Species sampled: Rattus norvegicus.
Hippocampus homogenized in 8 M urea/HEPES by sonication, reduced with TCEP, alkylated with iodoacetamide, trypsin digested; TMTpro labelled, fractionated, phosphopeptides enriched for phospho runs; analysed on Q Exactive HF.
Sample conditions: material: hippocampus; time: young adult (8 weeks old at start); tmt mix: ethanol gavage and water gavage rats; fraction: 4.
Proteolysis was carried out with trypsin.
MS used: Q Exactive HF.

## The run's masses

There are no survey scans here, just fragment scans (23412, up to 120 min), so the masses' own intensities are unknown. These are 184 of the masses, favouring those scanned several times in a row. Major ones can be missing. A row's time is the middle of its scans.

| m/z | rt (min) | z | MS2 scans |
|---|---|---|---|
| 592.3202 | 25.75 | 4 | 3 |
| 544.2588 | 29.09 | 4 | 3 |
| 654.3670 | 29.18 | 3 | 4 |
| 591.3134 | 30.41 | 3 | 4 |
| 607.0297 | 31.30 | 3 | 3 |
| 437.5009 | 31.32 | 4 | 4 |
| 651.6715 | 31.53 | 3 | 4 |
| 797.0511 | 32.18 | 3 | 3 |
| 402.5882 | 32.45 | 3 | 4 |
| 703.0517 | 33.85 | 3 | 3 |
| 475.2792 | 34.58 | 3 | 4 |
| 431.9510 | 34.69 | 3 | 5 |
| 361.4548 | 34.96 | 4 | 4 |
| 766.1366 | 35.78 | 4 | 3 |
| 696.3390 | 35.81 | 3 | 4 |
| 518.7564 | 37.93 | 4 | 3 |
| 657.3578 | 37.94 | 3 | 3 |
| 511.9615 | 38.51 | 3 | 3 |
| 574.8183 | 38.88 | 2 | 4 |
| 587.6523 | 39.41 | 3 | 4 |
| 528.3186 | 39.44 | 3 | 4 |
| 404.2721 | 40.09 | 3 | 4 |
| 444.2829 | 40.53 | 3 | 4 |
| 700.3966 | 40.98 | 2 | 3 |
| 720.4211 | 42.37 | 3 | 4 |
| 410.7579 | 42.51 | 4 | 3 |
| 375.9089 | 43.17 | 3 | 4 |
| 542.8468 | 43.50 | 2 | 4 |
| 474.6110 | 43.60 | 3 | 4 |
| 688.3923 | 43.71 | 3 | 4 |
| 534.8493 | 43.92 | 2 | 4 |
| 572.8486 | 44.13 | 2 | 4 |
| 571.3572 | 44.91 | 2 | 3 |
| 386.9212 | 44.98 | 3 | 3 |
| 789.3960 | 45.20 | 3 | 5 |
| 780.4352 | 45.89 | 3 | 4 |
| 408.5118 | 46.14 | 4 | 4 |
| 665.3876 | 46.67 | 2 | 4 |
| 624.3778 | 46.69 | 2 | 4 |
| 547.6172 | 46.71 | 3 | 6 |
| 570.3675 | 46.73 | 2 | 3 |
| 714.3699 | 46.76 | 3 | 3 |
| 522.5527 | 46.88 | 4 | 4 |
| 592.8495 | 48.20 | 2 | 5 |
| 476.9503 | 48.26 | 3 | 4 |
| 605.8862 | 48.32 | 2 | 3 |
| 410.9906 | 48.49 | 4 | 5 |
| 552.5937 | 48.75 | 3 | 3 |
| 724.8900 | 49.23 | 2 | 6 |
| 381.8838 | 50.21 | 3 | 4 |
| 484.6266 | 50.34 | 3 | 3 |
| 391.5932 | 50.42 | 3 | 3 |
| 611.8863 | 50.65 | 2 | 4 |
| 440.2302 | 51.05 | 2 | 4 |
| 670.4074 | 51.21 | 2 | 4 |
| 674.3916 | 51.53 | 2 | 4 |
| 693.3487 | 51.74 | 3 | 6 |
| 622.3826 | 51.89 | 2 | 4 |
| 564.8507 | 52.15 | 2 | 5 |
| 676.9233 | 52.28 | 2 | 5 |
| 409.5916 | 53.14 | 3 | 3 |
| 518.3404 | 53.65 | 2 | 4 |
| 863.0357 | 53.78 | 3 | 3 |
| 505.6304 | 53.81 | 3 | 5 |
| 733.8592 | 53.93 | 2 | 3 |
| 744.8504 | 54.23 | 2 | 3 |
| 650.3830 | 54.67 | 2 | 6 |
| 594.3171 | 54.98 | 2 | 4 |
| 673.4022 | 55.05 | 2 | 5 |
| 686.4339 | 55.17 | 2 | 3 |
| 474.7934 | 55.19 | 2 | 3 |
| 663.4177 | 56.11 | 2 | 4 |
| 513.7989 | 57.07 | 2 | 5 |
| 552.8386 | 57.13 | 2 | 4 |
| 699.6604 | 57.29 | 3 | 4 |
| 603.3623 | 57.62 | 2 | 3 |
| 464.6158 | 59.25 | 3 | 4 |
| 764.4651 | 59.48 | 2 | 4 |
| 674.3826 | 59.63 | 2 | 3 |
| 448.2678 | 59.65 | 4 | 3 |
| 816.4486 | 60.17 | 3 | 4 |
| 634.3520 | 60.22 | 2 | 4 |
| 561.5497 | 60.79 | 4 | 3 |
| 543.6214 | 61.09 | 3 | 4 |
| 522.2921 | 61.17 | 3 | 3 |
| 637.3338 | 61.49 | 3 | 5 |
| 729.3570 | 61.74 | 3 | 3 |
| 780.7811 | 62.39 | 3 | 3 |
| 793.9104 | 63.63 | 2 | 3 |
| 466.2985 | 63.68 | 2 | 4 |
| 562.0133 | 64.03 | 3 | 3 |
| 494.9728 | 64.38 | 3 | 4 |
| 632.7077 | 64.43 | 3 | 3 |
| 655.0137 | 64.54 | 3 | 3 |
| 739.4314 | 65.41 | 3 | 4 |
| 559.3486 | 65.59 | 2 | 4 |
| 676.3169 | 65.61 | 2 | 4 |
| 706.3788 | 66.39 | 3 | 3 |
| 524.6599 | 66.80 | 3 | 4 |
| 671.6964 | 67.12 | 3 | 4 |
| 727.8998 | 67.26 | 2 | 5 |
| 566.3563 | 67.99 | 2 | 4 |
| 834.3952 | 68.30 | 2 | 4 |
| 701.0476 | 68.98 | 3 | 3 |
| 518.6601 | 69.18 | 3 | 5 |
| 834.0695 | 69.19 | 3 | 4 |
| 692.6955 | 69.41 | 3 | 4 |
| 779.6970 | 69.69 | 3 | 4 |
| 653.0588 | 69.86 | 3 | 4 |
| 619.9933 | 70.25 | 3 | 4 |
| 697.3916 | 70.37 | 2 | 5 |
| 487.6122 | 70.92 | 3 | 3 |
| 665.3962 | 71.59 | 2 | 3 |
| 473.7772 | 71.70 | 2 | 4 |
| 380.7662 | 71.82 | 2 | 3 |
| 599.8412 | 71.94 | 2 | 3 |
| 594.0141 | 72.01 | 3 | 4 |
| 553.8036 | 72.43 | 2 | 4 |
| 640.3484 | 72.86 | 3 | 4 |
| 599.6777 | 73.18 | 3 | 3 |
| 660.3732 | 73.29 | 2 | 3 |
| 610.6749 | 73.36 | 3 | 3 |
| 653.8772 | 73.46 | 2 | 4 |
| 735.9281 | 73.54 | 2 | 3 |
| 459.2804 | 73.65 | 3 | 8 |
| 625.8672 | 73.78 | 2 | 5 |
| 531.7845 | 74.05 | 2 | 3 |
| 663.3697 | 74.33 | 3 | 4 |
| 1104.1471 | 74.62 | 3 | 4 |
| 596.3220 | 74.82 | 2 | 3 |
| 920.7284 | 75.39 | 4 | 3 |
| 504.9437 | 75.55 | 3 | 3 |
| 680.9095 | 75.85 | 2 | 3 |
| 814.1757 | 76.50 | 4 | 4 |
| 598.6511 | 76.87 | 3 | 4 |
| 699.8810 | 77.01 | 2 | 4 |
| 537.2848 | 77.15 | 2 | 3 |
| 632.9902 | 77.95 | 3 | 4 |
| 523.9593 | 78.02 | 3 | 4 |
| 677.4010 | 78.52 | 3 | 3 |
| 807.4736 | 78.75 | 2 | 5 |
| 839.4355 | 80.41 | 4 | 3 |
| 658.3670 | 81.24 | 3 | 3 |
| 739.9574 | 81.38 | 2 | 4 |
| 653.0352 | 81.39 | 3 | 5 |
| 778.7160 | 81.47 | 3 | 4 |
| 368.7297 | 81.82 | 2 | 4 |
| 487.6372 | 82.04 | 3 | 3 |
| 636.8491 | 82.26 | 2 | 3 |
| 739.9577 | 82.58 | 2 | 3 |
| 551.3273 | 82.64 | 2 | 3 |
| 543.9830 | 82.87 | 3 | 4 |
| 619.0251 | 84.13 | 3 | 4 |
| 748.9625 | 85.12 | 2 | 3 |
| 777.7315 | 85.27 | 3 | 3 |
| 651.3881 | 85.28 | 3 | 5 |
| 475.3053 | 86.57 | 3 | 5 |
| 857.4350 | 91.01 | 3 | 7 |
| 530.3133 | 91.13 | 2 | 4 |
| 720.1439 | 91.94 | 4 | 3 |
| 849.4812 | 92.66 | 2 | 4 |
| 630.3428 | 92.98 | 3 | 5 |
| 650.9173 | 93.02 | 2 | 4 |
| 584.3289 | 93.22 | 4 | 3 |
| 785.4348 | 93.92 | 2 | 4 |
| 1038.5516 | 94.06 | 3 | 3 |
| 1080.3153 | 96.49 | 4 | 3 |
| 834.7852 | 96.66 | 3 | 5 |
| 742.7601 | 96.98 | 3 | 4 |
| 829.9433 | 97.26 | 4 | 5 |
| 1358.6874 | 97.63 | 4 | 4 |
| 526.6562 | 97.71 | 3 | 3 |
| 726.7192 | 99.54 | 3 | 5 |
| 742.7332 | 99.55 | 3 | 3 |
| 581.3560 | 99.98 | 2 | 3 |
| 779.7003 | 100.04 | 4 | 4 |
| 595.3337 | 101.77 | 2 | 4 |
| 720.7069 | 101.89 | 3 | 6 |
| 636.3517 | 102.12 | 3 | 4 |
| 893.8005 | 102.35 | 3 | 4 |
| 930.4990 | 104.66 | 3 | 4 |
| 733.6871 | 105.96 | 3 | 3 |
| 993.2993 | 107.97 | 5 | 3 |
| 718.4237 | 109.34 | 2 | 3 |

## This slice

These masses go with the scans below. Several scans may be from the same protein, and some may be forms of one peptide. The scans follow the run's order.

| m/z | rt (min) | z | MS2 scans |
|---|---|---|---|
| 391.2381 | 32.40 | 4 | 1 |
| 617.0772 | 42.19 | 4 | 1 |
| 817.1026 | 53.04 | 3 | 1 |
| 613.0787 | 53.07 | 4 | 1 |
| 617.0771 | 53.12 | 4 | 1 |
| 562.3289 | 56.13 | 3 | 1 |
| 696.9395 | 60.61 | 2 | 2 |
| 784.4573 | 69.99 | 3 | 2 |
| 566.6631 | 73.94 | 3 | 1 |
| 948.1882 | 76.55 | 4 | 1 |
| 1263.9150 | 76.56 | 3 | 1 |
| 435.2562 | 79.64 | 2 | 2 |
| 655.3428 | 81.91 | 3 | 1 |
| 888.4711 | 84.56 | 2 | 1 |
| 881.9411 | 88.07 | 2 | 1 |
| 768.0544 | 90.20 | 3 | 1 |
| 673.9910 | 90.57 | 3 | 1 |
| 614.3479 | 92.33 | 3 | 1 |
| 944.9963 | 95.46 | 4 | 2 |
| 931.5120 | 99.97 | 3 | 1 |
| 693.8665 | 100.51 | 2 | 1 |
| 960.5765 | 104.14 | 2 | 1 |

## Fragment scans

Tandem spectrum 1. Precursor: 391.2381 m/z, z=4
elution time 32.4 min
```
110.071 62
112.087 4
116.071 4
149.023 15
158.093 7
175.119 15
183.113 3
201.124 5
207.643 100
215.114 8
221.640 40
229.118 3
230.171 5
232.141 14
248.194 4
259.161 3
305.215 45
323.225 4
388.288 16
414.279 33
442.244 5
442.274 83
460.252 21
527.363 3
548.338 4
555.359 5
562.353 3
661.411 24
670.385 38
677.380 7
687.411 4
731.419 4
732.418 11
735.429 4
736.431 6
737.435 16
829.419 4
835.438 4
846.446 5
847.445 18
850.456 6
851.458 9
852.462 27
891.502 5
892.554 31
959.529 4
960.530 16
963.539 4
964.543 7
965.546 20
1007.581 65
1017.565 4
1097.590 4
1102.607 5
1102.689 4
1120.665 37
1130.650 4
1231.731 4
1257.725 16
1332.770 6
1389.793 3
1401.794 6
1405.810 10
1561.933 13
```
Marked peaks: 110.071 [imm(H)], 112.087 [imm(R-NH3)], 158.093 [y(1)-NH3], 175.119 [y(1)], 201.124 [LD-CO internal], 215.114 [y(2)-NH3], 221.640 [b(1)^2+], 229.118 [LD internal], 232.141 [y(2)], 305.215 [whole tag], 414.279 [a(1)], 442.244 [y(4)-H2O], 442.274 [b(1)], 460.252 [y(4)], 527.363 [a(2)], 548.338 [DK(+304.21) internal], 555.359 [b(2)], 562.353 [K(+304.21)E internal], 670.385 [b(3)], 677.380 [DK(+304.21)E internal], 892.554 [y(5)], 1007.581 [y(6)], 1102.689 [b(4)], 1120.665 [y(7)], 1231.731 [b(5)], 1561.933 [p]
Top hit: (+304.21)-HLDK(+304.21)EVGR
Assignment confidence: almost certain, 99%
Protein: FRY microtubule binding protein (Fry, A0A096MKB4)

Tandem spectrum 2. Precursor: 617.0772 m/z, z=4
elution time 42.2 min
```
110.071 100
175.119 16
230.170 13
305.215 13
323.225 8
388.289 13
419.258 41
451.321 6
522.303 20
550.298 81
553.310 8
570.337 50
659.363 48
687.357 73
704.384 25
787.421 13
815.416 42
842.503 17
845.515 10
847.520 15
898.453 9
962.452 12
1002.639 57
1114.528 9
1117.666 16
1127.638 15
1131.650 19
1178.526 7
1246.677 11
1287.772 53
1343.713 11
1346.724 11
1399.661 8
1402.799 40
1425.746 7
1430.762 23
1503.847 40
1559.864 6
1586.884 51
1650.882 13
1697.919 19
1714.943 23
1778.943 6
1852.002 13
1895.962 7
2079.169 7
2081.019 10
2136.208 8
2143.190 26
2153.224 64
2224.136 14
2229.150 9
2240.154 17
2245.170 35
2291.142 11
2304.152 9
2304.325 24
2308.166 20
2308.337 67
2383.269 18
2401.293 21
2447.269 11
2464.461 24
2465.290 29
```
Marked peaks: 110.071 [imm(H)], 175.119 [y(1)], 305.215 [whole tag], 419.258 [b(1)], 522.303 [a(2)], 550.298 [b(2)], 553.310 [y(5)-NH3], 570.337 [y(5)], 659.363 [a(3)], 687.357 [b(3)], 787.421 [a(4)], 815.416 [b(4)], 898.453 [b(5)-CH4SO], 962.452 [b(5)], 1002.639 [y(6)], 1114.528 [b(7)-CH4SO], 1117.666 [y(7)], 1178.526 [b(7)], 1287.772 [y(9)], 1399.661 [b(10)-CH4SO], 1402.799 [y(10)], 1503.847 [y(11)], 1586.884 [y(12)-CH4SO], 1650.882 [y(12)], 1714.943 [y(13)-CH4SO], 1778.943 [y(13)], 1852.002 [y(14)-CH4SO], 1895.962 [b(11)], 2465.290 [p]
Top hit: (+304.21)-NMHQM(+15.99)TDGLDK(+304.21)PGQIR
Assignment confidence: almost certain, 99%
Protein: Sodium- and chloride-dependent GABA transporter 1 (Slc6a1, P23978)

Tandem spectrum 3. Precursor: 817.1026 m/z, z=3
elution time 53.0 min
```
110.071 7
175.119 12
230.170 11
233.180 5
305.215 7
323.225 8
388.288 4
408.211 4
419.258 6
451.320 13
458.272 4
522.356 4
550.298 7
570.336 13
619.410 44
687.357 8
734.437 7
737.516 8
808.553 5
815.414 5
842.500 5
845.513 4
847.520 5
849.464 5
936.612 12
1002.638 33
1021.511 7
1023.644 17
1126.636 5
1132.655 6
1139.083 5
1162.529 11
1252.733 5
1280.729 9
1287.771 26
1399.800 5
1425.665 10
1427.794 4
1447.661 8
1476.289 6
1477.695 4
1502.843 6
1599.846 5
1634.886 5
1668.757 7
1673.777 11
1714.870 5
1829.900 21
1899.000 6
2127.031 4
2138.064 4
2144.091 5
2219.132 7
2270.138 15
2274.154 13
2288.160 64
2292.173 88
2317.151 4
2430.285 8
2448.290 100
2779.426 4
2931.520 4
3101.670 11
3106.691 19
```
Compared with scan 2, this peptide measures about 15.99 Da lighter. Recurring here: scan 2's b(1), b(2), b(3), b(4), y(1), y(5), y(6) and y(9). Moved by the same mass: that scan's b(7) to 1162.529, y(12) to 1634.886.
Marked peaks: 110.071 [imm(H)], 175.119 [y(1)], 305.215 [whole tag], 408.211 [b(4)^2+], 419.258 [b(1)], 550.298 [b(2)], 570.336 [y(5)], 687.357 [b(3)], 815.414 [b(4)], 1002.638 [y(6)], 1162.529 [b(7)], 1287.771 [y(9)], 1447.661 [b(10)], 1634.886 [y(12)], 2144.091 [b(14)-H2O]
Top hit: (+304.21)-NMHQMTDGLDK(+304.21)PGQIR
Assignment confidence: almost certain, 99%
Protein: Sodium- and chloride-dependent GABA transporter 1 (Slc6a1, P23978)

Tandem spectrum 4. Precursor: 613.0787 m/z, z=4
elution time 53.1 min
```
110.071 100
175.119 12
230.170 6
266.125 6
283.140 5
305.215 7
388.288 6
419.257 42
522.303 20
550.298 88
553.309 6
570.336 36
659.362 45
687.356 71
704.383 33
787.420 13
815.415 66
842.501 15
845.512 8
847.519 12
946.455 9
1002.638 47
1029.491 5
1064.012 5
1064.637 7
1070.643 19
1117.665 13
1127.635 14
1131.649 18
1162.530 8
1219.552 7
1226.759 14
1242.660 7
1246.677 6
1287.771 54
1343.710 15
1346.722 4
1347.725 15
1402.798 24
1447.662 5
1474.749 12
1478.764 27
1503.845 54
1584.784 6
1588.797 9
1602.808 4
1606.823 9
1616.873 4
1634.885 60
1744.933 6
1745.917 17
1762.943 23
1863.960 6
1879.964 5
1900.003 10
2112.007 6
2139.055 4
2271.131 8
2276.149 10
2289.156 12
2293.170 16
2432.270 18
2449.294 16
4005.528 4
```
The same neutral mass as scan 3, at another charge and at about the same time. Shared peaks include that scan's b(4), b(7), b(10), y(1), y(5), y(6), y(9) and y(12).
Marked peaks: 110.071 [imm(H)], 175.119 [y(1)], 266.125 [HQ internal], 283.140 [PGQ internal], 305.215 [whole tag], 419.257 [b(1)], 522.303 [a(2)], 550.298 [b(2)], 553.309 [y(5)-NH3], 570.336 [y(5)], 659.362 [a(3)], 687.356 [b(3)], 787.420 [a(4)], 815.415 [b(4)], 946.455 [b(5)], 1002.638 [y(6)], 1029.491 [b(6)-H2O], 1117.665 [y(7)], 1162.530 [b(7)], 1219.552 [b(8)], 1287.771 [y(9)], 1402.798 [y(10)], 1447.662 [b(10)], 1503.845 [y(11)], 1616.873 [y(12)-H2O], 1634.885 [y(12)], 1744.933 [y(13)-H2O], 1745.917 [y(13)-NH3], 1762.943 [y(13)], 1879.964 [b(11)], 1900.003 [y(14)], 2449.294 [p]
Top hit: (+304.21)-NMHQMTDGLDK(+304.21)PGQIR
Assignment confidence: almost certain, 99%
Protein: Sodium- and chloride-dependent GABA transporter 1 (Slc6a1, P23978)

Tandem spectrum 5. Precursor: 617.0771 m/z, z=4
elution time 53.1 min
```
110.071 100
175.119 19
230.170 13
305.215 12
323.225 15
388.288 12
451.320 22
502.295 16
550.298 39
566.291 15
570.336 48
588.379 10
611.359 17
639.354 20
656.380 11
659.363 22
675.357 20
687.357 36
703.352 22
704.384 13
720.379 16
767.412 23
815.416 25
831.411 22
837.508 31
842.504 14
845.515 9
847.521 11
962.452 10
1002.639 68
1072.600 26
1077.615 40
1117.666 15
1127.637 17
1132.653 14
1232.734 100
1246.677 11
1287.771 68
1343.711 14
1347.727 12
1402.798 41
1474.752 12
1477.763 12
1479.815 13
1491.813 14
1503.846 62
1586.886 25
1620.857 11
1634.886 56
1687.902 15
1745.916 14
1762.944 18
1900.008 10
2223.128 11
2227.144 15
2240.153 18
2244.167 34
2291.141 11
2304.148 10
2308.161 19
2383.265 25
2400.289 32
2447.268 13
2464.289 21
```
Same precursor as scan 2, but 11 min later. A modification may sit on another residue here, which would move the fragments between the two sites. Shared peaks include scan 2's b(5), y(1), y(5), y(6), y(7), y(9), y(10) and y(11).
Marked peaks: 110.071 [imm(H)], 175.119 [y(1)], 305.215 [whole tag], 502.295 [b(2)-CH4SO], 566.291 [b(2)], 570.336 [y(5)], 639.354 [b(3)-CH4SO], 675.357 [a(3)], 703.352 [b(3)], 767.412 [b(4)-CH4SO], 831.411 [b(4)], 962.452 [b(5)], 1002.639 [y(6)], 1117.666 [y(7)], 1287.771 [y(9)], 1402.798 [y(10)], 1503.846 [y(11)], 1634.886 [y(12)], 1745.916 [y(13)-NH3], 1762.944 [y(13)], 1900.008 [y(14)]
Top hit: (+304.21)-NM(+15.99)HQMTDGLDK(+304.21)PGQIR
Assignment confidence: more likely than not, 75%
Runners-up: (+304.21)-NMHQM(+15.99)TDGLDK(+304.21)PGQIR [less likely, 25%]
Positional isomers that this scan does not fully resolve.
Protein: Sodium- and chloride-dependent GABA transporter 1 (Slc6a1, P23978)

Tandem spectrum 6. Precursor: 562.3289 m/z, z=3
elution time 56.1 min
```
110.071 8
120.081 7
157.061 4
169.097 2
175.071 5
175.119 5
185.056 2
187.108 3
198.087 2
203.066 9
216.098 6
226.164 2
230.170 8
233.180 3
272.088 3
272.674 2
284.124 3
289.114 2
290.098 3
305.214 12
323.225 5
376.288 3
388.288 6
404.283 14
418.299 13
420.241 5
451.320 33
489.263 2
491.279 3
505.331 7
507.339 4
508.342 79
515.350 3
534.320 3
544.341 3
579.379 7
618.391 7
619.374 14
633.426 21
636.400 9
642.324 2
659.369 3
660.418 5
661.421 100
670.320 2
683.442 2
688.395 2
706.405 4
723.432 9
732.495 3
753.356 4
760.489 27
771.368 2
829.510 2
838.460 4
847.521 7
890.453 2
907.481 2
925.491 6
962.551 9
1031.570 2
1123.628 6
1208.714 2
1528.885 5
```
Marked peaks: 169.097 [VS-H2O internal], 175.071 [SD-CO internal], 185.056 [SD-H2O internal], 187.108 [VS internal], 198.087 [SQ-H2O internal], 203.066 [SD internal], 216.098 [SQ internal], 226.164 [y(1)^2+], 272.088 [SDS-H2O internal], 290.098 [SDS internal], 305.214 [whole tag], 376.288 [a(1)], 404.283 [b(1)], 451.320 [y(1)], 505.331 [b(2)], 508.342 [y(2)], 544.341 [b(3)-H2O], 618.391 [y(3)-H2O], 619.374 [y(3)-NH3], 633.426 [a(4)], 636.400 [y(3)], 661.421 [b(4)], 706.405 [y(4)-NH3], 723.432 [y(4)], 732.495 [a(5)], 760.489 [b(5)], 829.510 [b(6)-H2O], 838.460 [y(5)], 847.521 [b(6)], 907.481 [y(6)-H2O], 925.491 [y(6)], 962.551 [b(7)], 1031.570 [b(8)-H2O], 1123.628 [y(8)]
Top hit: (+304.21)-VTGVVSDSQGK(+304.21)
Assignment confidence: almost certain, 99%
Protein: Oxysterol-binding protein (Osbp2, D3ZHG4)

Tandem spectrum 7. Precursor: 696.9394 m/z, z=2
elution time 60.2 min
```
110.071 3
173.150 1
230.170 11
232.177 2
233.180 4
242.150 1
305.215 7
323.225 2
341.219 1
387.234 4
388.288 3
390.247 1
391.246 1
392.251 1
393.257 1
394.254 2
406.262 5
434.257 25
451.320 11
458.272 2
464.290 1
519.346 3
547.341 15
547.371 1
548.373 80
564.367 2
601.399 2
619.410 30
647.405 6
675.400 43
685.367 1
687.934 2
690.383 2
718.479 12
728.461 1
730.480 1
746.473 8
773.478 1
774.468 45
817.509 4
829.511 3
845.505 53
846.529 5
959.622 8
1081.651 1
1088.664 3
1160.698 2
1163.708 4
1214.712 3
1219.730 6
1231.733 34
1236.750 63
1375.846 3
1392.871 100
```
Marked peaks: 242.150 [LQ internal], 305.215 [whole tag], 341.219 [LQV internal], 406.262 [a(1)], 434.257 [b(1)], 451.320 [y(1)], 519.346 [a(2)], 547.341 [b(2)], 548.373 [y(2)], 601.399 [y(3)-H2O], 619.410 [y(3)], 647.405 [a(3)], 675.400 [b(3)], 687.934 [p-H2O^2+], 718.479 [y(4)], 746.473 [a(4)], 774.468 [b(4)], 817.509 [a(5)], 829.511 [y(5)-NH3], 845.505 [b(5)], 846.529 [y(5)], 959.622 [y(6)], 1392.871 [p]
Top hit: (+304.21)-ELQVAPK(+304.21)
Assignment confidence: almost certain, 99%
Protein: Synaptotagmin-5 (Syt5, P47861)

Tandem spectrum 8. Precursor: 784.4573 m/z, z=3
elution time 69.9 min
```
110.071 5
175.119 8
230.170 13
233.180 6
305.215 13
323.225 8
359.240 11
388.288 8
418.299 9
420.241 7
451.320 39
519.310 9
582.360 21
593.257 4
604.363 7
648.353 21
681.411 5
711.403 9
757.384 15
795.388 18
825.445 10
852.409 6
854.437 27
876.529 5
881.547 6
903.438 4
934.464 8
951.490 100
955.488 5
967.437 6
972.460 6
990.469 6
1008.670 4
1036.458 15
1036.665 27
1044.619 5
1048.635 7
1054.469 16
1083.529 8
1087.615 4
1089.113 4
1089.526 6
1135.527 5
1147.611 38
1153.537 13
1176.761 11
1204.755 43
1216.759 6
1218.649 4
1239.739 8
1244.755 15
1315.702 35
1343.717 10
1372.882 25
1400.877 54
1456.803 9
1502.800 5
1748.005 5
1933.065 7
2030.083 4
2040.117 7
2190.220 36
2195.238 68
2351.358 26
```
Marked peaks: 175.119 [y(1)], 305.215 [whole tag], 359.240 [y(3)], 418.299 [b(1)], 593.257 [PPPGED internal], 604.363 [b(3)], 757.384 [y(7)], 854.437 [y(8)], 934.464 [y(9)-NH3], 951.490 [y(9)], 1008.670 [a(4)], 1036.665 [b(4)], 1147.611 [y(11)], 1176.761 [a(6)], 1204.755 [b(6)], 1218.649 [y(12)], 1315.702 [y(13)], 1372.882 [a(8)], 1400.877 [b(8)], 1748.005 [y(14)], 2351.358 [p]
Top hit: (+304.21)-LGEK(+304.21)PAPVPPPGEDALR
Assignment confidence: almost certain, 99%
Protein: Isoform 2 of Synaptotagmin-7 (Syt7, Q62747-2) (or a close relative)

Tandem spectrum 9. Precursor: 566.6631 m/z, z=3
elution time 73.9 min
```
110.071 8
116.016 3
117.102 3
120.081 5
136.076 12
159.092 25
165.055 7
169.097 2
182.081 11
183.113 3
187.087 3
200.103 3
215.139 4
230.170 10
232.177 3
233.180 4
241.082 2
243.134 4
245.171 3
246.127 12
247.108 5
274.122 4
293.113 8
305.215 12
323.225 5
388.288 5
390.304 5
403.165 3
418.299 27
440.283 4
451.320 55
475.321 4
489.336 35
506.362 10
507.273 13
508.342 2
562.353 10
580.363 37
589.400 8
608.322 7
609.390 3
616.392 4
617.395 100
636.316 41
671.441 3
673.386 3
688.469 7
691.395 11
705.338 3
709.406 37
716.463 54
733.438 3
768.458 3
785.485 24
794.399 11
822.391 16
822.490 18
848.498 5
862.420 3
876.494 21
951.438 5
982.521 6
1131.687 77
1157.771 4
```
Marked peaks: 200.103 [AQ internal], 215.139 [LE-CO internal], 243.134 [LE internal], 246.127 [C(+57.02)L-CO internal], 274.122 [C(+57.02)L internal], 305.215 [whole tag], 390.304 [a(1)], 403.165 [C(+57.02)LE internal], 418.299 [b(1)], 451.320 [y(1)], 489.336 [b(2)], 562.353 [y(2)-H2O], 580.363 [y(2)], 589.400 [a(3)], 617.395 [b(3)], 688.469 [a(4)], 691.395 [y(3)-H2O], 709.406 [y(3)], 716.463 [b(4)], 822.490 [y(4)], 848.498 [a(5)], 876.494 [b(5)], 982.521 [y(5)]
Top hit: (+304.21)-IAQVC(+57.02)LEEK(+304.21)
Assignment confidence: almost certain, 99%
Protein: FRY microtubule binding protein (Fry, A0A096MKB4)

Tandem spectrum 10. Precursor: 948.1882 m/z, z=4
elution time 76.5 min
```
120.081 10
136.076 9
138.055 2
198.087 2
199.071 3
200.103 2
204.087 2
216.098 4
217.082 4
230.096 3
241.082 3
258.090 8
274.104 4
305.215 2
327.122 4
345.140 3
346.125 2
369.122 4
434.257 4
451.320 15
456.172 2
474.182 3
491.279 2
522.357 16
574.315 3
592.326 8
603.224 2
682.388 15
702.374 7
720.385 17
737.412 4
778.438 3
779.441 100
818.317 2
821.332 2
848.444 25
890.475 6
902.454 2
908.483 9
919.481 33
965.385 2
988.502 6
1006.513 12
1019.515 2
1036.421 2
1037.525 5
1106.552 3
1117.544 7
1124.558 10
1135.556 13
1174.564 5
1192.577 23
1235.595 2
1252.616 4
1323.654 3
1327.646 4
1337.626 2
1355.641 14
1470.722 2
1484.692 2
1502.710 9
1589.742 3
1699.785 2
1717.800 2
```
Marked peaks: 120.081 [imm(F)], 136.076 [imm(Y)], 198.087 [SQ-H2O internal], 199.071 [SE-H2O internal], 200.103 [QA internal], 216.098 [SQ internal], 217.082 [SE internal], 230.096 [PC(+57.02)-CO internal], 258.090 [PC(+57.02) internal], 274.104 [SEG internal], 305.215 [whole tag], 345.140 [SQE internal], 346.125 [SEE internal], 434.257 [b(1)], 451.320 [y(1)], 474.182 [SQEE internal], 491.279 [b(2)], 522.357 [y(2)], 574.315 [b(3)-H2O], 592.326 [b(3)], 682.388 [y(3)], 702.374 [b(4)-H2O], 720.385 [b(4)], 779.441 [y(4)], 848.444 [b(5)], 890.475 [y(5)-H2O], 902.454 [b(6)-NH3], 908.483 [y(5)], 919.481 [b(6)], 988.502 [b(7)-H2O], 1006.513 [b(7)], 1019.515 [y(6)-H2O], 1037.525 [y(6)], 1106.552 [y(7)-H2O], 1117.544 [b(8)-H2O], 1124.558 [y(7)], 1135.556 [b(8)], 1174.564 [b(9)-H2O], 1192.577 [b(9)], 1235.595 [y(8)-NH3], 1252.616 [y(8)], 1323.654 [y(9)], 1327.646 [a(10)], 1337.626 [b(10)-H2O], 1355.641 [b(10)], 1470.722 [y(10)], 1484.692 [b(11)-H2O], 1502.710 [b(11)], 1589.742 [b(12)], 1699.785 [b(13)-H2O], 1717.800 [b(13)]
Top hit: (+304.21)-EGTQQASEGYFSQSQEEEFAQSEEPC(+57.02)AK(+304.21)
Assignment confidence: almost certain, 99%
Protein: Drebrin (Dbn1, Q07266)

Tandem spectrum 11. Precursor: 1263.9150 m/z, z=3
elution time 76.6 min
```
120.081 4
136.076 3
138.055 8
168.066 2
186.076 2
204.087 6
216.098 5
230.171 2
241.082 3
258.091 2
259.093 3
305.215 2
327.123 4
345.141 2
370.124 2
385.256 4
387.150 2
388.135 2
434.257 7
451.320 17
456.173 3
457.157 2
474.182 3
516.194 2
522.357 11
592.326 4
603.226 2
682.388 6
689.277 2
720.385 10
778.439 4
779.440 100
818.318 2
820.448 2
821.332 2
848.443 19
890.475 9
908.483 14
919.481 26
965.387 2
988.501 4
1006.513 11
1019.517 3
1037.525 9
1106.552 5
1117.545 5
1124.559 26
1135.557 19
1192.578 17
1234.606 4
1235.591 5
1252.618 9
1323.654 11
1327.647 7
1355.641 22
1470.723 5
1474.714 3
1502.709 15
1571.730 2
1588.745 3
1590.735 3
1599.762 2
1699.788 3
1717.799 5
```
Same neutral mass as scan 10, at another charge and at about the same time. The peaks in common include that scan's y(3), y(4), y(5), y(6), y(7), y(8), y(9) and y(10).
Marked peaks: 120.081 [imm(F)], 136.076 [imm(Y)], 216.098 [SQ internal], 241.082 [EE-H2O internal], 258.091 [PC(+57.02) internal], 259.093 [EE internal], 305.215 [whole tag], 345.141 [SQE internal], 370.124 [EEE-H2O internal], 387.150 [QEE internal], 388.135 [EEE internal], 434.257 [b(1)], 451.320 [y(1)], 474.182 [SQEE internal], 516.194 [QEEE internal], 522.357 [y(2)], 592.326 [b(3)], 682.388 [y(3)], 720.385 [b(4)], 779.440 [y(4)], 820.448 [a(5)], 848.443 [b(5)], 890.475 [y(5)-H2O], 908.483 [y(5)], 919.481 [b(6)], 988.501 [b(7)-H2O], 1006.513 [b(7)], 1019.517 [y(6)-H2O], 1037.525 [y(6)], 1106.552 [y(7)-H2O], 1117.545 [b(8)-H2O], 1124.559 [y(7)], 1135.557 [b(8)], 1192.578 [b(9)], 1234.606 [y(8)-H2O], 1235.591 [y(8)-NH3], 1252.618 [y(8)], 1323.654 [y(9)], 1327.647 [a(10)], 1355.641 [b(10)], 1470.723 [y(10)], 1474.714 [a(11)], 1502.709 [b(11)], 1571.730 [b(12)-H2O], 1599.762 [y(11)], 1699.788 [b(13)-H2O], 1717.799 [b(13)]
Top hit: (+304.21)-EGTQQASEGYFSQSQEEEFAQSEEPC(+57.02)AK(+304.21)
Assignment confidence: almost certain, 99%
Protein: Drebrin (Dbn1, Q07266)

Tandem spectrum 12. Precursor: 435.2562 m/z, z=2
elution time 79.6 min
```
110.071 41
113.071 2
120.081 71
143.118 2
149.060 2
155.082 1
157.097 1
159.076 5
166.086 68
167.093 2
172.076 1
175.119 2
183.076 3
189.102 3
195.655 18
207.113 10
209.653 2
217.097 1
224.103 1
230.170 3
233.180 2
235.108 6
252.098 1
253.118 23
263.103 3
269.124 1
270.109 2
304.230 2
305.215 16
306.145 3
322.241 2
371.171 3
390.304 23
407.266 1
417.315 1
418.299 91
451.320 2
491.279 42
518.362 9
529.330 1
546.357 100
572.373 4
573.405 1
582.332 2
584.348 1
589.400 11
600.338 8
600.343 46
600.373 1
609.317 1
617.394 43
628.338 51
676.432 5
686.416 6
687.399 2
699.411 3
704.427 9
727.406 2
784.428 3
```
Marked peaks: no assignments
Top hit: no reliable match

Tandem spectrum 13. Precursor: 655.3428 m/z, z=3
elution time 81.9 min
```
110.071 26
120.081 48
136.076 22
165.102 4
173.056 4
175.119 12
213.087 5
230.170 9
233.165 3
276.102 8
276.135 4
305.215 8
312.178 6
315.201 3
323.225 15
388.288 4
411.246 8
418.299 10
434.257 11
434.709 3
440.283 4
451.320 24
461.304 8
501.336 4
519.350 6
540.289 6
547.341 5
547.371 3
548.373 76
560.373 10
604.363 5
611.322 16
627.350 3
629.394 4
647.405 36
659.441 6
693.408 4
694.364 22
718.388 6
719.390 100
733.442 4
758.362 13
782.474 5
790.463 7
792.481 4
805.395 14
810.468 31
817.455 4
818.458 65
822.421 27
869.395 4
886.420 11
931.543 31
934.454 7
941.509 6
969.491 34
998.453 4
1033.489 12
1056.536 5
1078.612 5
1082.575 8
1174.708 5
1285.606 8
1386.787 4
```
Marked peaks: 136.076 [imm(Y)], 305.215 [whole tag], 418.299 [b(1)], 451.320 [y(1)], 501.336 [b(2)-H2O], 519.350 [b(2)], 548.373 [y(2)], 629.394 [b(3)-H2O], 647.405 [b(3)], 782.474 [a(4)], 810.468 [b(4)], 941.509 [b(5)], 1056.536 [b(6)], 1285.606 [b(9)]
Top hit: (+304.21)-LTQYMDGN(+0.98)GMPK(+304.21)
Assignment confidence: highly likely, 95%
Protein: Calcium/calmodulin-dependent protein kinase type II subunit delta (Camk2d, P15791)

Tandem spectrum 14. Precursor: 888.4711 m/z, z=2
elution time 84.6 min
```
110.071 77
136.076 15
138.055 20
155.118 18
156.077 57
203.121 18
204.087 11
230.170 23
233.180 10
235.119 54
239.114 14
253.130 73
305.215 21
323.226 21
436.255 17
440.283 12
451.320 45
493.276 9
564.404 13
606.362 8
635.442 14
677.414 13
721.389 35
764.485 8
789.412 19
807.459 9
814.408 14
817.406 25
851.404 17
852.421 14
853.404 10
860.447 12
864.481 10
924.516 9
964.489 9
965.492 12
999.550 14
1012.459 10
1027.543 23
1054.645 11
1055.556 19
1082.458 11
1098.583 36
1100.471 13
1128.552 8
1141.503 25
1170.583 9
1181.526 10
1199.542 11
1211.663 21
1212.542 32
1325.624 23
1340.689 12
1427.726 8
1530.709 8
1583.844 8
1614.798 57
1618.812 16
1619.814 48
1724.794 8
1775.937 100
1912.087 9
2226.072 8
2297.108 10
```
Marked peaks: 305.215 [whole tag], 436.255 [b(1)], 451.320 [y(1)], 493.276 [b(2)], 564.404 [y(2)], 606.362 [b(3)], 635.442 [y(3)], 721.389 [b(4)], 764.485 [y(4)], 852.421 [b(5)], 924.516 [y(5)], 1012.459 [b(6)], 1055.556 [y(6)], 1141.503 [b(7)], 1170.583 [y(7)], 1212.542 [b(8)], 1325.624 [b(9)], 1340.689 [y(9)], 1775.937 [p]
Top hit: (+304.21)-MGLDMC(+57.02)EAIK(+304.21)
Assignment confidence: almost certain, 99%
Protein: Adenylate cyclase type 2 (Adcy2, P26769)

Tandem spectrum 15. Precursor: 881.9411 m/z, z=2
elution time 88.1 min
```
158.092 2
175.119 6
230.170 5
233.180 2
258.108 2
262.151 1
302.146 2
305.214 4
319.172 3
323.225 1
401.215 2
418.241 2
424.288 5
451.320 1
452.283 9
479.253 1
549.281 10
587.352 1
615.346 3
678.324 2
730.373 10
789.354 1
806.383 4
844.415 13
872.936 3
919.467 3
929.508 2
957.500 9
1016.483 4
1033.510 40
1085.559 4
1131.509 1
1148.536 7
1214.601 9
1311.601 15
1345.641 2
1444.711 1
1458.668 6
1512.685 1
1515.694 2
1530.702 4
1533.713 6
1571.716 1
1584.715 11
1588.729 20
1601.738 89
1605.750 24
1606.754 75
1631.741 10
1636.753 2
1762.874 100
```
Marked peaks: 158.092 [y(1)-NH3], 175.119 [y(1)], 262.151 [y(2)], 302.146 [y(3)-NH3], 305.214 [whole tag], 319.172 [y(3)], 401.215 [y(4)-NH3], 418.241 [y(4)], 424.288 [a(1)], 452.283 [b(1)], 549.281 [y(5)], 587.352 [a(2)], 615.346 [b(2)], 678.324 [y(6)], 730.373 [b(3)], 789.354 [y(7)-NH3], 806.383 [y(7)], 844.415 [b(4)], 872.936 [p-H2O^2+], 919.467 [y(8)], 929.508 [a(5)], 957.500 [b(5)], 1016.483 [y(9)-NH3], 1033.510 [y(9)], 1085.559 [b(6)], 1131.509 [y(10)-NH3], 1148.536 [y(10)], 1214.601 [b(7)], 1311.601 [y(11)], 1345.641 [b(8)], 1444.711 [b(9)], 1762.874 [p]
Top hit: (+304.21)-FYDNIQEMVGSR
Assignment confidence: almost certain, 99%
Protein: Sodium- and chloride-dependent GABA transporter 1 (Slc6a1, P23978)

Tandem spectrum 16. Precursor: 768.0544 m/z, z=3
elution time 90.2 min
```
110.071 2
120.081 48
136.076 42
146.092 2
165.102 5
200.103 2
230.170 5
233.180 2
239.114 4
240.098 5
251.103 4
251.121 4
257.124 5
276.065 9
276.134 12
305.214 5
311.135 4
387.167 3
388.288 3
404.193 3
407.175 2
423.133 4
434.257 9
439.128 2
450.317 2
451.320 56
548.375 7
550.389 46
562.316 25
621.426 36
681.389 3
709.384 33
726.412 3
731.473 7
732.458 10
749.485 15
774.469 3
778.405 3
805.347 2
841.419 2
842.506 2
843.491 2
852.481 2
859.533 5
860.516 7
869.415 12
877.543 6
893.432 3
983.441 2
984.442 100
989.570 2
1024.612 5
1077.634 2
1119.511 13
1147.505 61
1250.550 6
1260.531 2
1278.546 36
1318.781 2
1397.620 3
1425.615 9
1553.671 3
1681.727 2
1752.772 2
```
Marked peaks: 120.081 [imm(F)], 136.076 [imm(Y)], 200.103 [QA internal], 257.124 [QQ internal], 276.065 [C(+57.02)D internal], 276.134 [QF internal], 305.214 [whole tag], 404.193 [FQQ internal], 407.175 [MFQ internal], 423.133 [FC(+57.02)D internal], 434.257 [b(1)], 439.128 [C(+57.02)DY internal], 451.320 [y(1)], 550.389 [y(2)], 562.316 [b(2)], 621.426 [y(3)], 681.389 [a(3)], 709.384 [b(3)], 731.473 [y(4)-H2O], 732.458 [y(4)-NH3], 749.485 [y(4)], 841.419 [a(4)], 860.516 [y(5)-NH3], 869.415 [b(4)], 877.543 [y(5)], 984.442 [b(5)], 1024.612 [y(6)], 1119.511 [a(6)], 1147.505 [b(6)], 1250.550 [a(7)], 1260.531 [b(7)-H2O], 1278.546 [b(7)], 1397.620 [a(8)], 1425.615 [b(8)], 1553.671 [b(9)], 1681.727 [b(10)], 1752.772 [b(11)]
Top hit: (+304.21)-EQFC(+57.02)DYMFQQAVK(+304.21)
Assignment confidence: almost certain, 99%
Protein: Protein pelota homolog (Pelo, Q5XIP1)

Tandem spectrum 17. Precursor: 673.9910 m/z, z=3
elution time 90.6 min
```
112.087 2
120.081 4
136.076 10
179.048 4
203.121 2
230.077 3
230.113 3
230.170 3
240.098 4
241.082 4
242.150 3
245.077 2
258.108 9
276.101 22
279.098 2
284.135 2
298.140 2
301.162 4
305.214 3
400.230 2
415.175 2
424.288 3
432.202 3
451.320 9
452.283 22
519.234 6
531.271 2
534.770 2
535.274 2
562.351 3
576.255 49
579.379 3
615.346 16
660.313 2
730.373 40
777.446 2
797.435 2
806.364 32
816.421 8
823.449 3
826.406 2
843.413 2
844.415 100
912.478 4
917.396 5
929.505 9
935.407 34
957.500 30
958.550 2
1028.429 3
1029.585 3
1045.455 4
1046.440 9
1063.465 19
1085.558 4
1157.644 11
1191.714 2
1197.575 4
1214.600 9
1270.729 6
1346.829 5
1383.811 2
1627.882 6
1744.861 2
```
Against scan 15, the neutral mass is about 257.08 Da heavier. Recurring here: that scan's b(1), b(2), b(3), b(4), b(5), b(6) and b(7). Shifted by that mass: that scan's y(1) to 432.202 (y(3) here), y(2) to 519.234 (y(4) here), y(3) to 576.255 (y(5) here), y(5) to 806.364 (y(7) here), y(6) to 935.407 (y(8) here).
Marked peaks: 112.087 [imm(R-NH3)], 120.081 [imm(F)], 136.076 [imm(Y)], 179.048 [y(1)], 230.077 [DN internal], 230.113 [QE-CO internal], 240.098 [QE-H2O internal], 242.150 [IQ internal], 258.108 [QE internal], 276.101 [y(2)], 279.098 [YD internal], 301.162 [GSR internal], 305.214 [whole tag], 400.230 [VGSR internal], 415.175 [y(3)-NH3], 424.288 [a(1)], 432.202 [y(3)], 452.283 [b(1)], 519.234 [y(4)], 576.255 [y(5)], 615.346 [b(2)], 730.373 [b(3)], 806.364 [y(7)], 816.421 [a(4)], 826.406 [b(4)-H2O], 844.415 [b(4)], 917.396 [y(8)-H2O], 929.505 [a(5)], 935.407 [y(8)], 957.500 [b(5)], 1045.455 [y(9)-H2O], 1046.440 [y(9)-NH3], 1063.465 [y(9)], 1085.558 [b(6)], 1197.575 [b(7)-NH3], 1214.600 [b(7)], 1744.861 [b(12)]
Top hit: (+304.21)-FYDNIQEMVGSRPC(+57.02)
Assignment confidence: almost certain, 99%
Protein: Sodium- and chloride-dependent GABA transporter 1 (Slc6a1, P23978)

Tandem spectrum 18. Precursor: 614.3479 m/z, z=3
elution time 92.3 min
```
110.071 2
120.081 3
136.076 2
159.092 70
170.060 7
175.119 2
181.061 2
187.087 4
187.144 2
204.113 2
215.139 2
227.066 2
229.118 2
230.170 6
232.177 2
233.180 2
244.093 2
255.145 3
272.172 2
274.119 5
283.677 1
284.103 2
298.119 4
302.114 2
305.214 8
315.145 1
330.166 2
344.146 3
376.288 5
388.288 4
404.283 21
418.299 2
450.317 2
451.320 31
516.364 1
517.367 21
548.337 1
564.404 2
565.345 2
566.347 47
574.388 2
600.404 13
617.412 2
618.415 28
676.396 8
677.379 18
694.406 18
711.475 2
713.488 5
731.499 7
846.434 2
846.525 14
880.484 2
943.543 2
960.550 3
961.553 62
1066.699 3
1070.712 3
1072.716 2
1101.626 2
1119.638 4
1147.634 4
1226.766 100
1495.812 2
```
Marked peaks: 159.092 [imm(W)], 187.144 [LT-CO internal], 215.139 [LT internal], 229.118 [LD internal], 244.093 [QD internal], 274.119 [DW-CO internal], 283.677 [y(2)^2+], 302.114 [DW internal], 305.214 [whole tag], 315.145 [WQ internal], 330.166 [TLD internal], 344.146 [LDD internal], 376.288 [a(1)], 404.283 [b(1)], 451.320 [y(1)], 517.367 [b(2)], 548.337 [y(2)-H2O], 566.347 [y(2)], 600.404 [b(3)-H2O], 618.415 [b(3)], 676.396 [y(3)-H2O], 677.379 [y(3)-NH3], 694.406 [y(3)], 713.488 [b(4)-H2O], 731.499 [b(4)], 846.525 [b(5)], 880.484 [y(4)], 943.543 [b(6)-H2O], 961.553 [b(6)], 1119.638 [a(7)], 1147.634 [b(7)]
Top hit: (+304.21)-VLTLDDWQDK(+304.21)
Assignment confidence: almost certain, 99%
Protein: Thiopurine S-methyltransferase (Tpmt, Q9Z0T0)

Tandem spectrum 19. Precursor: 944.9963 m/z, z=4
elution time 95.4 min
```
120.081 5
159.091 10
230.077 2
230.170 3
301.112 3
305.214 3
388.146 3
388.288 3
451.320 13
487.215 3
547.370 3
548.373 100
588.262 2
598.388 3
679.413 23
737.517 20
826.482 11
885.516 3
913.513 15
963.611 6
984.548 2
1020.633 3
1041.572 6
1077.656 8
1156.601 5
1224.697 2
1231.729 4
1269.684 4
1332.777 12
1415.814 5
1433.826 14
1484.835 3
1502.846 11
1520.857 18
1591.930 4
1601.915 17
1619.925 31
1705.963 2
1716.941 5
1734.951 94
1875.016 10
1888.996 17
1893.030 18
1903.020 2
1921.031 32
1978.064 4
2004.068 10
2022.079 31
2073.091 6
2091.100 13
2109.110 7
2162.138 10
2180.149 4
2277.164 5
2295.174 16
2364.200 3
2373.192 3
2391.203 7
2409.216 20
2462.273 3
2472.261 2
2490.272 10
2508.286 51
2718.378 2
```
Marked peaks: 120.081 [imm(F)], 159.091 [imm(W)], 230.077 [DN internal], 301.112 [ADN internal], 305.214 [whole tag], 388.146 [SADN internal], 451.320 [y(1)], 548.373 [y(2)], 679.413 [y(3)], 737.517 [b(1)], 826.482 [y(4)], 913.513 [y(5)], 963.611 [b(3)], 984.548 [y(6)], 1020.633 [b(4)], 1041.572 [y(7)], 1077.656 [b(5)], 1156.601 [y(8)], 1231.729 [b(7)], 1269.684 [y(9)], 1332.777 [b(8)], 1415.814 [b(9)-H2O], 1433.826 [b(9)], 1502.846 [b(10)-H2O], 1520.857 [b(10)], 1591.930 [a(11)], 1601.915 [b(11)-H2O], 1619.925 [b(11)], 1716.941 [b(12)-H2O], 1734.951 [b(12)], 1888.996 [p^2+], 1893.030 [a(13)], 1903.020 [b(13)-H2O], 1921.031 [b(13)], 2004.068 [b(14)-H2O], 2022.079 [b(14)], 2091.100 [b(15)-H2O], 2109.110 [b(15)], 2162.138 [b(16)-H2O], 2180.149 [b(16)], 2277.164 [b(17)-H2O], 2295.174 [b(17)], 2391.203 [b(18)-H2O], 2409.216 [b(18)], 2490.272 [b(19)-H2O], 2508.286 [b(19)], 2718.378 [b(21)-H2O]
Top hit: (+304.21)-K(+304.21)PEGGPGTTSVDWTSADNVLDGASFMPK(+304.21)
Assignment confidence: almost certain, 99%
Protein: Oxysterol-binding protein (Osbp2, D3ZHG4)

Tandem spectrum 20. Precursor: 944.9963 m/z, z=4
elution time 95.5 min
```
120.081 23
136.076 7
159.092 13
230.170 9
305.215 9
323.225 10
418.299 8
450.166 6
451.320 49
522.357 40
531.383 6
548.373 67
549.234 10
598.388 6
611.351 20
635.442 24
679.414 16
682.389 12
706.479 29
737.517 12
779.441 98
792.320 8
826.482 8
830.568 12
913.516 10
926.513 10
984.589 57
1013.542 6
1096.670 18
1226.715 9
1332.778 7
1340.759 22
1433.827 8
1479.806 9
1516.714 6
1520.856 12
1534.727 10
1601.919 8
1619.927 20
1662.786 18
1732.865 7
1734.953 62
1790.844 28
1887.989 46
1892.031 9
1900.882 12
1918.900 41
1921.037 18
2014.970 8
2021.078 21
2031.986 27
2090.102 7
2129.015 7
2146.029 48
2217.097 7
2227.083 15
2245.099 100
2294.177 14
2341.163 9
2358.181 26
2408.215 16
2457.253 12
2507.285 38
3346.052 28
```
Same precursor as scan 19 and at about the same time. The peaks in common include scan 19's b(11), b(12), b(13), y(1), y(2), y(3), y(4) and y(5).
Marked peaks: 120.081 [imm(F)], 159.092 [imm(W)], 305.215 [whole tag], 451.320 [y(1)], 548.373 [y(2)], 679.414 [y(3)], 737.517 [b(1)], 826.482 [y(4)], 913.516 [y(5)], 1332.778 [b(8)], 1433.827 [b(9)], 1520.856 [b(10)], 1601.919 [b(11)-H2O], 1619.927 [b(11)], 1734.953 [b(12)], 1921.037 [b(13)]
Top hit: (+304.21)-K(+304.21)PEGGPGTTSVDWTSADNVLDGASFMPK(+304.21)
Assignment confidence: highly likely, 90%
Protein: Oxysterol-binding protein (Osbp2, D3ZHG4)

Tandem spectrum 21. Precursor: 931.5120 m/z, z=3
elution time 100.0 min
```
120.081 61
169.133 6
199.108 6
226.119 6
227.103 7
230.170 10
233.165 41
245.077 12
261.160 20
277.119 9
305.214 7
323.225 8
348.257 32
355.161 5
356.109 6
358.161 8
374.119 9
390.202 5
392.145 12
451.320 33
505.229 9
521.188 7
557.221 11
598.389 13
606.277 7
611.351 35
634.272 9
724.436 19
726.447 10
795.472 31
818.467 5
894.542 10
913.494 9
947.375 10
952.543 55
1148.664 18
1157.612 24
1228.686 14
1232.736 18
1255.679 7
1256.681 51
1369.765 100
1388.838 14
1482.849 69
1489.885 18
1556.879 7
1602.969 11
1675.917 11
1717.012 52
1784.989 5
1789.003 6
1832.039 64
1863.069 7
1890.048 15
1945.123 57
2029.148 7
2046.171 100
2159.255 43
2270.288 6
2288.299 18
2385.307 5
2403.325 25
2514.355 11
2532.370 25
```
Marked peaks: 120.081 [imm(F)], 226.119 [PQ internal], 233.165 [a(2)], 245.077 [ED internal], 261.160 [b(2)], 277.119 [FE internal], 305.214 [whole tag], 356.109 [EDE-H2O internal], 358.161 [DEL internal], 374.119 [EDE internal], 390.202 [b(3)], 392.145 [FED internal], 451.320 [y(1)], 505.229 [b(4)], 521.188 [FEDE internal], 606.277 [a(5)], 611.351 [y(2)], 634.272 [b(5)], 724.436 [y(3)], 795.472 [y(4)], 894.542 [y(5)], 1232.736 [y(8)], 1388.838 [y(9)], 1489.885 [y(10)], 1602.969 [y(11)], 1717.012 [y(12)], 1832.039 [y(13)], 1945.123 [y(14)], 2029.148 [y(15)-NH3], 2046.171 [y(15)], 2159.255 [y(16)], 2270.288 [y(17)-H2O], 2288.299 [y(17)], 2385.307 [y(18)-H2O], 2403.325 [y(18)], 2514.355 [y(19)-H2O], 2532.370 [y(19)]
Top hit: LFEDELTLDNLTRPQLVALC(+57.02)K(+304.21)
Assignment confidence: almost certain, 99%
Protein: Mitochondrial proton/calcium exchanger protein (Letm1, Q5XIN6)

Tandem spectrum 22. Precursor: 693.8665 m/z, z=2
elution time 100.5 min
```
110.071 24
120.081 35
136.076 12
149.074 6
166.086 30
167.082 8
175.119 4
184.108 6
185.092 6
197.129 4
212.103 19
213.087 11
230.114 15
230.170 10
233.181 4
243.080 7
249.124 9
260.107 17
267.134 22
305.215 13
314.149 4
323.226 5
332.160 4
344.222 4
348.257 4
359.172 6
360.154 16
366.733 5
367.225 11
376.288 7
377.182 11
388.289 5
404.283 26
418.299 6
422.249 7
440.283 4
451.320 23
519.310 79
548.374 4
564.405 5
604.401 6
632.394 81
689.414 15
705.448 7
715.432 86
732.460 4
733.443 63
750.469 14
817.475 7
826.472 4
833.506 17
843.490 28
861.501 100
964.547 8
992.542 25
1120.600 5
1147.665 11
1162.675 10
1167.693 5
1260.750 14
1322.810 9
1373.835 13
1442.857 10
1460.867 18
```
Marked peaks: 120.081 [imm(F)], 166.086 [y(1)], 212.103 [TQ-H2O internal], 230.114 [TQ internal], 249.124 [y(2)-H2O], 260.107 [QM internal], 267.134 [y(2)], 305.215 [whole tag], 376.288 [a(1)], 377.182 [y(3)-H2O], 404.283 [b(1)], 519.310 [b(2)], 604.401 [a(3)], 632.394 [b(3)], 705.448 [a(4)], 715.432 [b(4)-H2O], 733.443 [b(4)], 833.506 [a(5)], 843.490 [b(5)-H2O], 861.501 [b(5)], 964.547 [a(6)], 992.542 [b(6)], 1120.600 [b(7)]
Top hit: (+304.21)-VDLTQMQTF
Assignment confidence: almost certain, 99%
Protein: Isoform 2 of Synaptotagmin-7 (Syt7, Q62747-2) (or a close relative)

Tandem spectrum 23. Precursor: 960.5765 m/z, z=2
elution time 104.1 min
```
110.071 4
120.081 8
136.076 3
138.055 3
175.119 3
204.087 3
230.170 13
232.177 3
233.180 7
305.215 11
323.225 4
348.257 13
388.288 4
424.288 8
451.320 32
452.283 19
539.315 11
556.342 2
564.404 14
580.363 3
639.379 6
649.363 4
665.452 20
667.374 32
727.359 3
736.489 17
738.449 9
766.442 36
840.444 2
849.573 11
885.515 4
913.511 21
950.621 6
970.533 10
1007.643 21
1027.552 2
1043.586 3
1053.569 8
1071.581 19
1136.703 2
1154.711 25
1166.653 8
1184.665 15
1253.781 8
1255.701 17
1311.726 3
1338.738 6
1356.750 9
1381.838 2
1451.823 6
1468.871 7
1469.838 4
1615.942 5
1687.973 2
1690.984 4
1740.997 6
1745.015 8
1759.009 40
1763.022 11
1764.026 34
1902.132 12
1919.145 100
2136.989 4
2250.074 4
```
Marked peaks: 120.081 [imm(F)], 305.215 [whole tag], 424.288 [a(1)], 451.320 [y(1)], 452.283 [b(1)], 539.315 [b(2)], 564.404 [y(2)], 639.379 [a(3)], 649.363 [b(3)-H2O], 665.452 [y(3)], 667.374 [b(3)], 736.489 [y(4)], 738.449 [a(4)], 766.442 [b(4)], 849.573 [y(5)], 885.515 [a(5)], 913.511 [b(5)], 950.621 [y(6)], 970.533 [b(6)], 1007.643 [y(7)], 1043.586 [a(7)], 1053.569 [b(7)-H2O], 1071.581 [b(7)], 1136.703 [y(8)-H2O], 1154.711 [y(8)], 1166.653 [b(8)-H2O], 1184.665 [b(8)], 1253.781 [y(9)], 1255.701 [b(9)], 1338.738 [b(10)-H2O], 1356.750 [b(10)], 1381.838 [y(10)], 1451.823 [b(11)-H2O], 1468.871 [y(11)], 1469.838 [b(11)]
Top hit: (+304.21)-FSQVFGTLATLK(+304.21)
Assignment confidence: almost certain, 99%
Protein: Transmembrane protein 186 (Tmem186, Q4KLZ1)

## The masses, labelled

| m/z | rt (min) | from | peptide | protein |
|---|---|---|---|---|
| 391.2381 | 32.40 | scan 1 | (+304.21)-HLDK(+304.21)EVGR | Fry |
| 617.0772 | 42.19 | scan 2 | (+304.21)-NMHQM(+15.99)TDGLDK(+304.21)PGQIR | Slc6a1 |
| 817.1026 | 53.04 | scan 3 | (+304.21)-NMHQMTDGLDK(+304.21)PGQIR | Slc6a1 |
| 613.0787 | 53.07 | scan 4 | (+304.21)-NMHQMTDGLDK(+304.21)PGQIR | Slc6a1 |
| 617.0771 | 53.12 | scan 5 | (+304.21)-NM(+15.99)HQMTDGLDK(+304.21)PGQIR (site uncertain) | Slc6a1 |
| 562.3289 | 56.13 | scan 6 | (+304.21)-VTGVVSDSQGK(+304.21) | Osbp2 |
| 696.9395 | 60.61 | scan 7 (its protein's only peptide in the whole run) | (+304.21)-ELQVAPK(+304.21) | Syt5 (rests on one peptide) |
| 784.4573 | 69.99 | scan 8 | (+304.21)-LGEK(+304.21)PAPVPPPGEDALR | Syt7 (or a close relative) |
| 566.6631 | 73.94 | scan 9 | (+304.21)-IAQVC(+57.02)LEEK(+304.21) | Fry |
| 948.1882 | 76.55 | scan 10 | (+304.21)-EGTQQASEGYFSQSQEEEFAQSEEPC(+57.02)AK(+304.21) | Dbn1 |
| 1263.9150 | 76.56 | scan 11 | (+304.21)-EGTQQASEGYFSQSQEEEFAQSEEPC(+57.02)AK(+304.21) | Dbn1 |
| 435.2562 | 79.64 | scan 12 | unlabelled | - |
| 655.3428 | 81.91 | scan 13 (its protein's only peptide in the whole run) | (+304.21)-LTQYMDGN(+0.98)GMPK(+304.21) | Camk2d (rests on one peptide) |
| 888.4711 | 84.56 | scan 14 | (+304.21)-MGLDMC(+57.02)EAIK(+304.21) | Adcy2 |
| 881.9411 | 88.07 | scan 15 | (+304.21)-FYDNIQEMVGSR | Slc6a1 |
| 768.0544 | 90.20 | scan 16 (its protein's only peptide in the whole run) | (+304.21)-EQFC(+57.02)DYMFQQAVK(+304.21) | Pelo (rests on one peptide) |
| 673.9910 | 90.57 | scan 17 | (+304.21)-FYDNIQEMVGSRPC(+57.02) | Slc6a1 |
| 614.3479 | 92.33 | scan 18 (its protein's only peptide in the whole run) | (+304.21)-VLTLDDWQDK(+304.21) | Tpmt (rests on one peptide) |
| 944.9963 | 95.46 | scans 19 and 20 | (+304.21)-K(+304.21)PEGGPGTTSVDWTSADNVLDGASFMPK(+304.21) | Osbp2 |
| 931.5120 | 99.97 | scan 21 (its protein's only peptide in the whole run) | LFEDELTLDNLTRPQLVALC(+57.02)K(+304.21) | Letm1 (rests on one peptide) |
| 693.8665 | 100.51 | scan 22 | (+304.21)-VDLTQMQTF | Syt7 (or a close relative) |
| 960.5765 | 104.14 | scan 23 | (+304.21)-FSQVFGTLATLK(+304.21) | Tmem186 |

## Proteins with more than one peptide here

- Scans 1 and 9: 2 peptides of FRY microtubule binding protein (Fry, A0A096MKB4). These scans cover residues 614-621 and 2214-2222 of its 3056 residues.
- Scans 2, 3, 4, 5, 15 and 17: 3 peptides of Sodium- and chloride-dependent GABA transporter 1 (Slc6a1, P23978). These scans cover residues 196-211 and 480-493 of its 599 residues.
- Scans 6, 19 and 20: 2 peptides of Oxysterol-binding protein (Osbp2, D3ZHG4). These scans cover residues 511-538 and 767-777 of its 947 residues.
- Scans 8 and 22: 2 peptides of Isoform 2 of Synaptotagmin-7 (Syt7, Q62747-2). These scans cover residues 140-156 and 529-537 of its 687 residues. Each could also come from a close relative.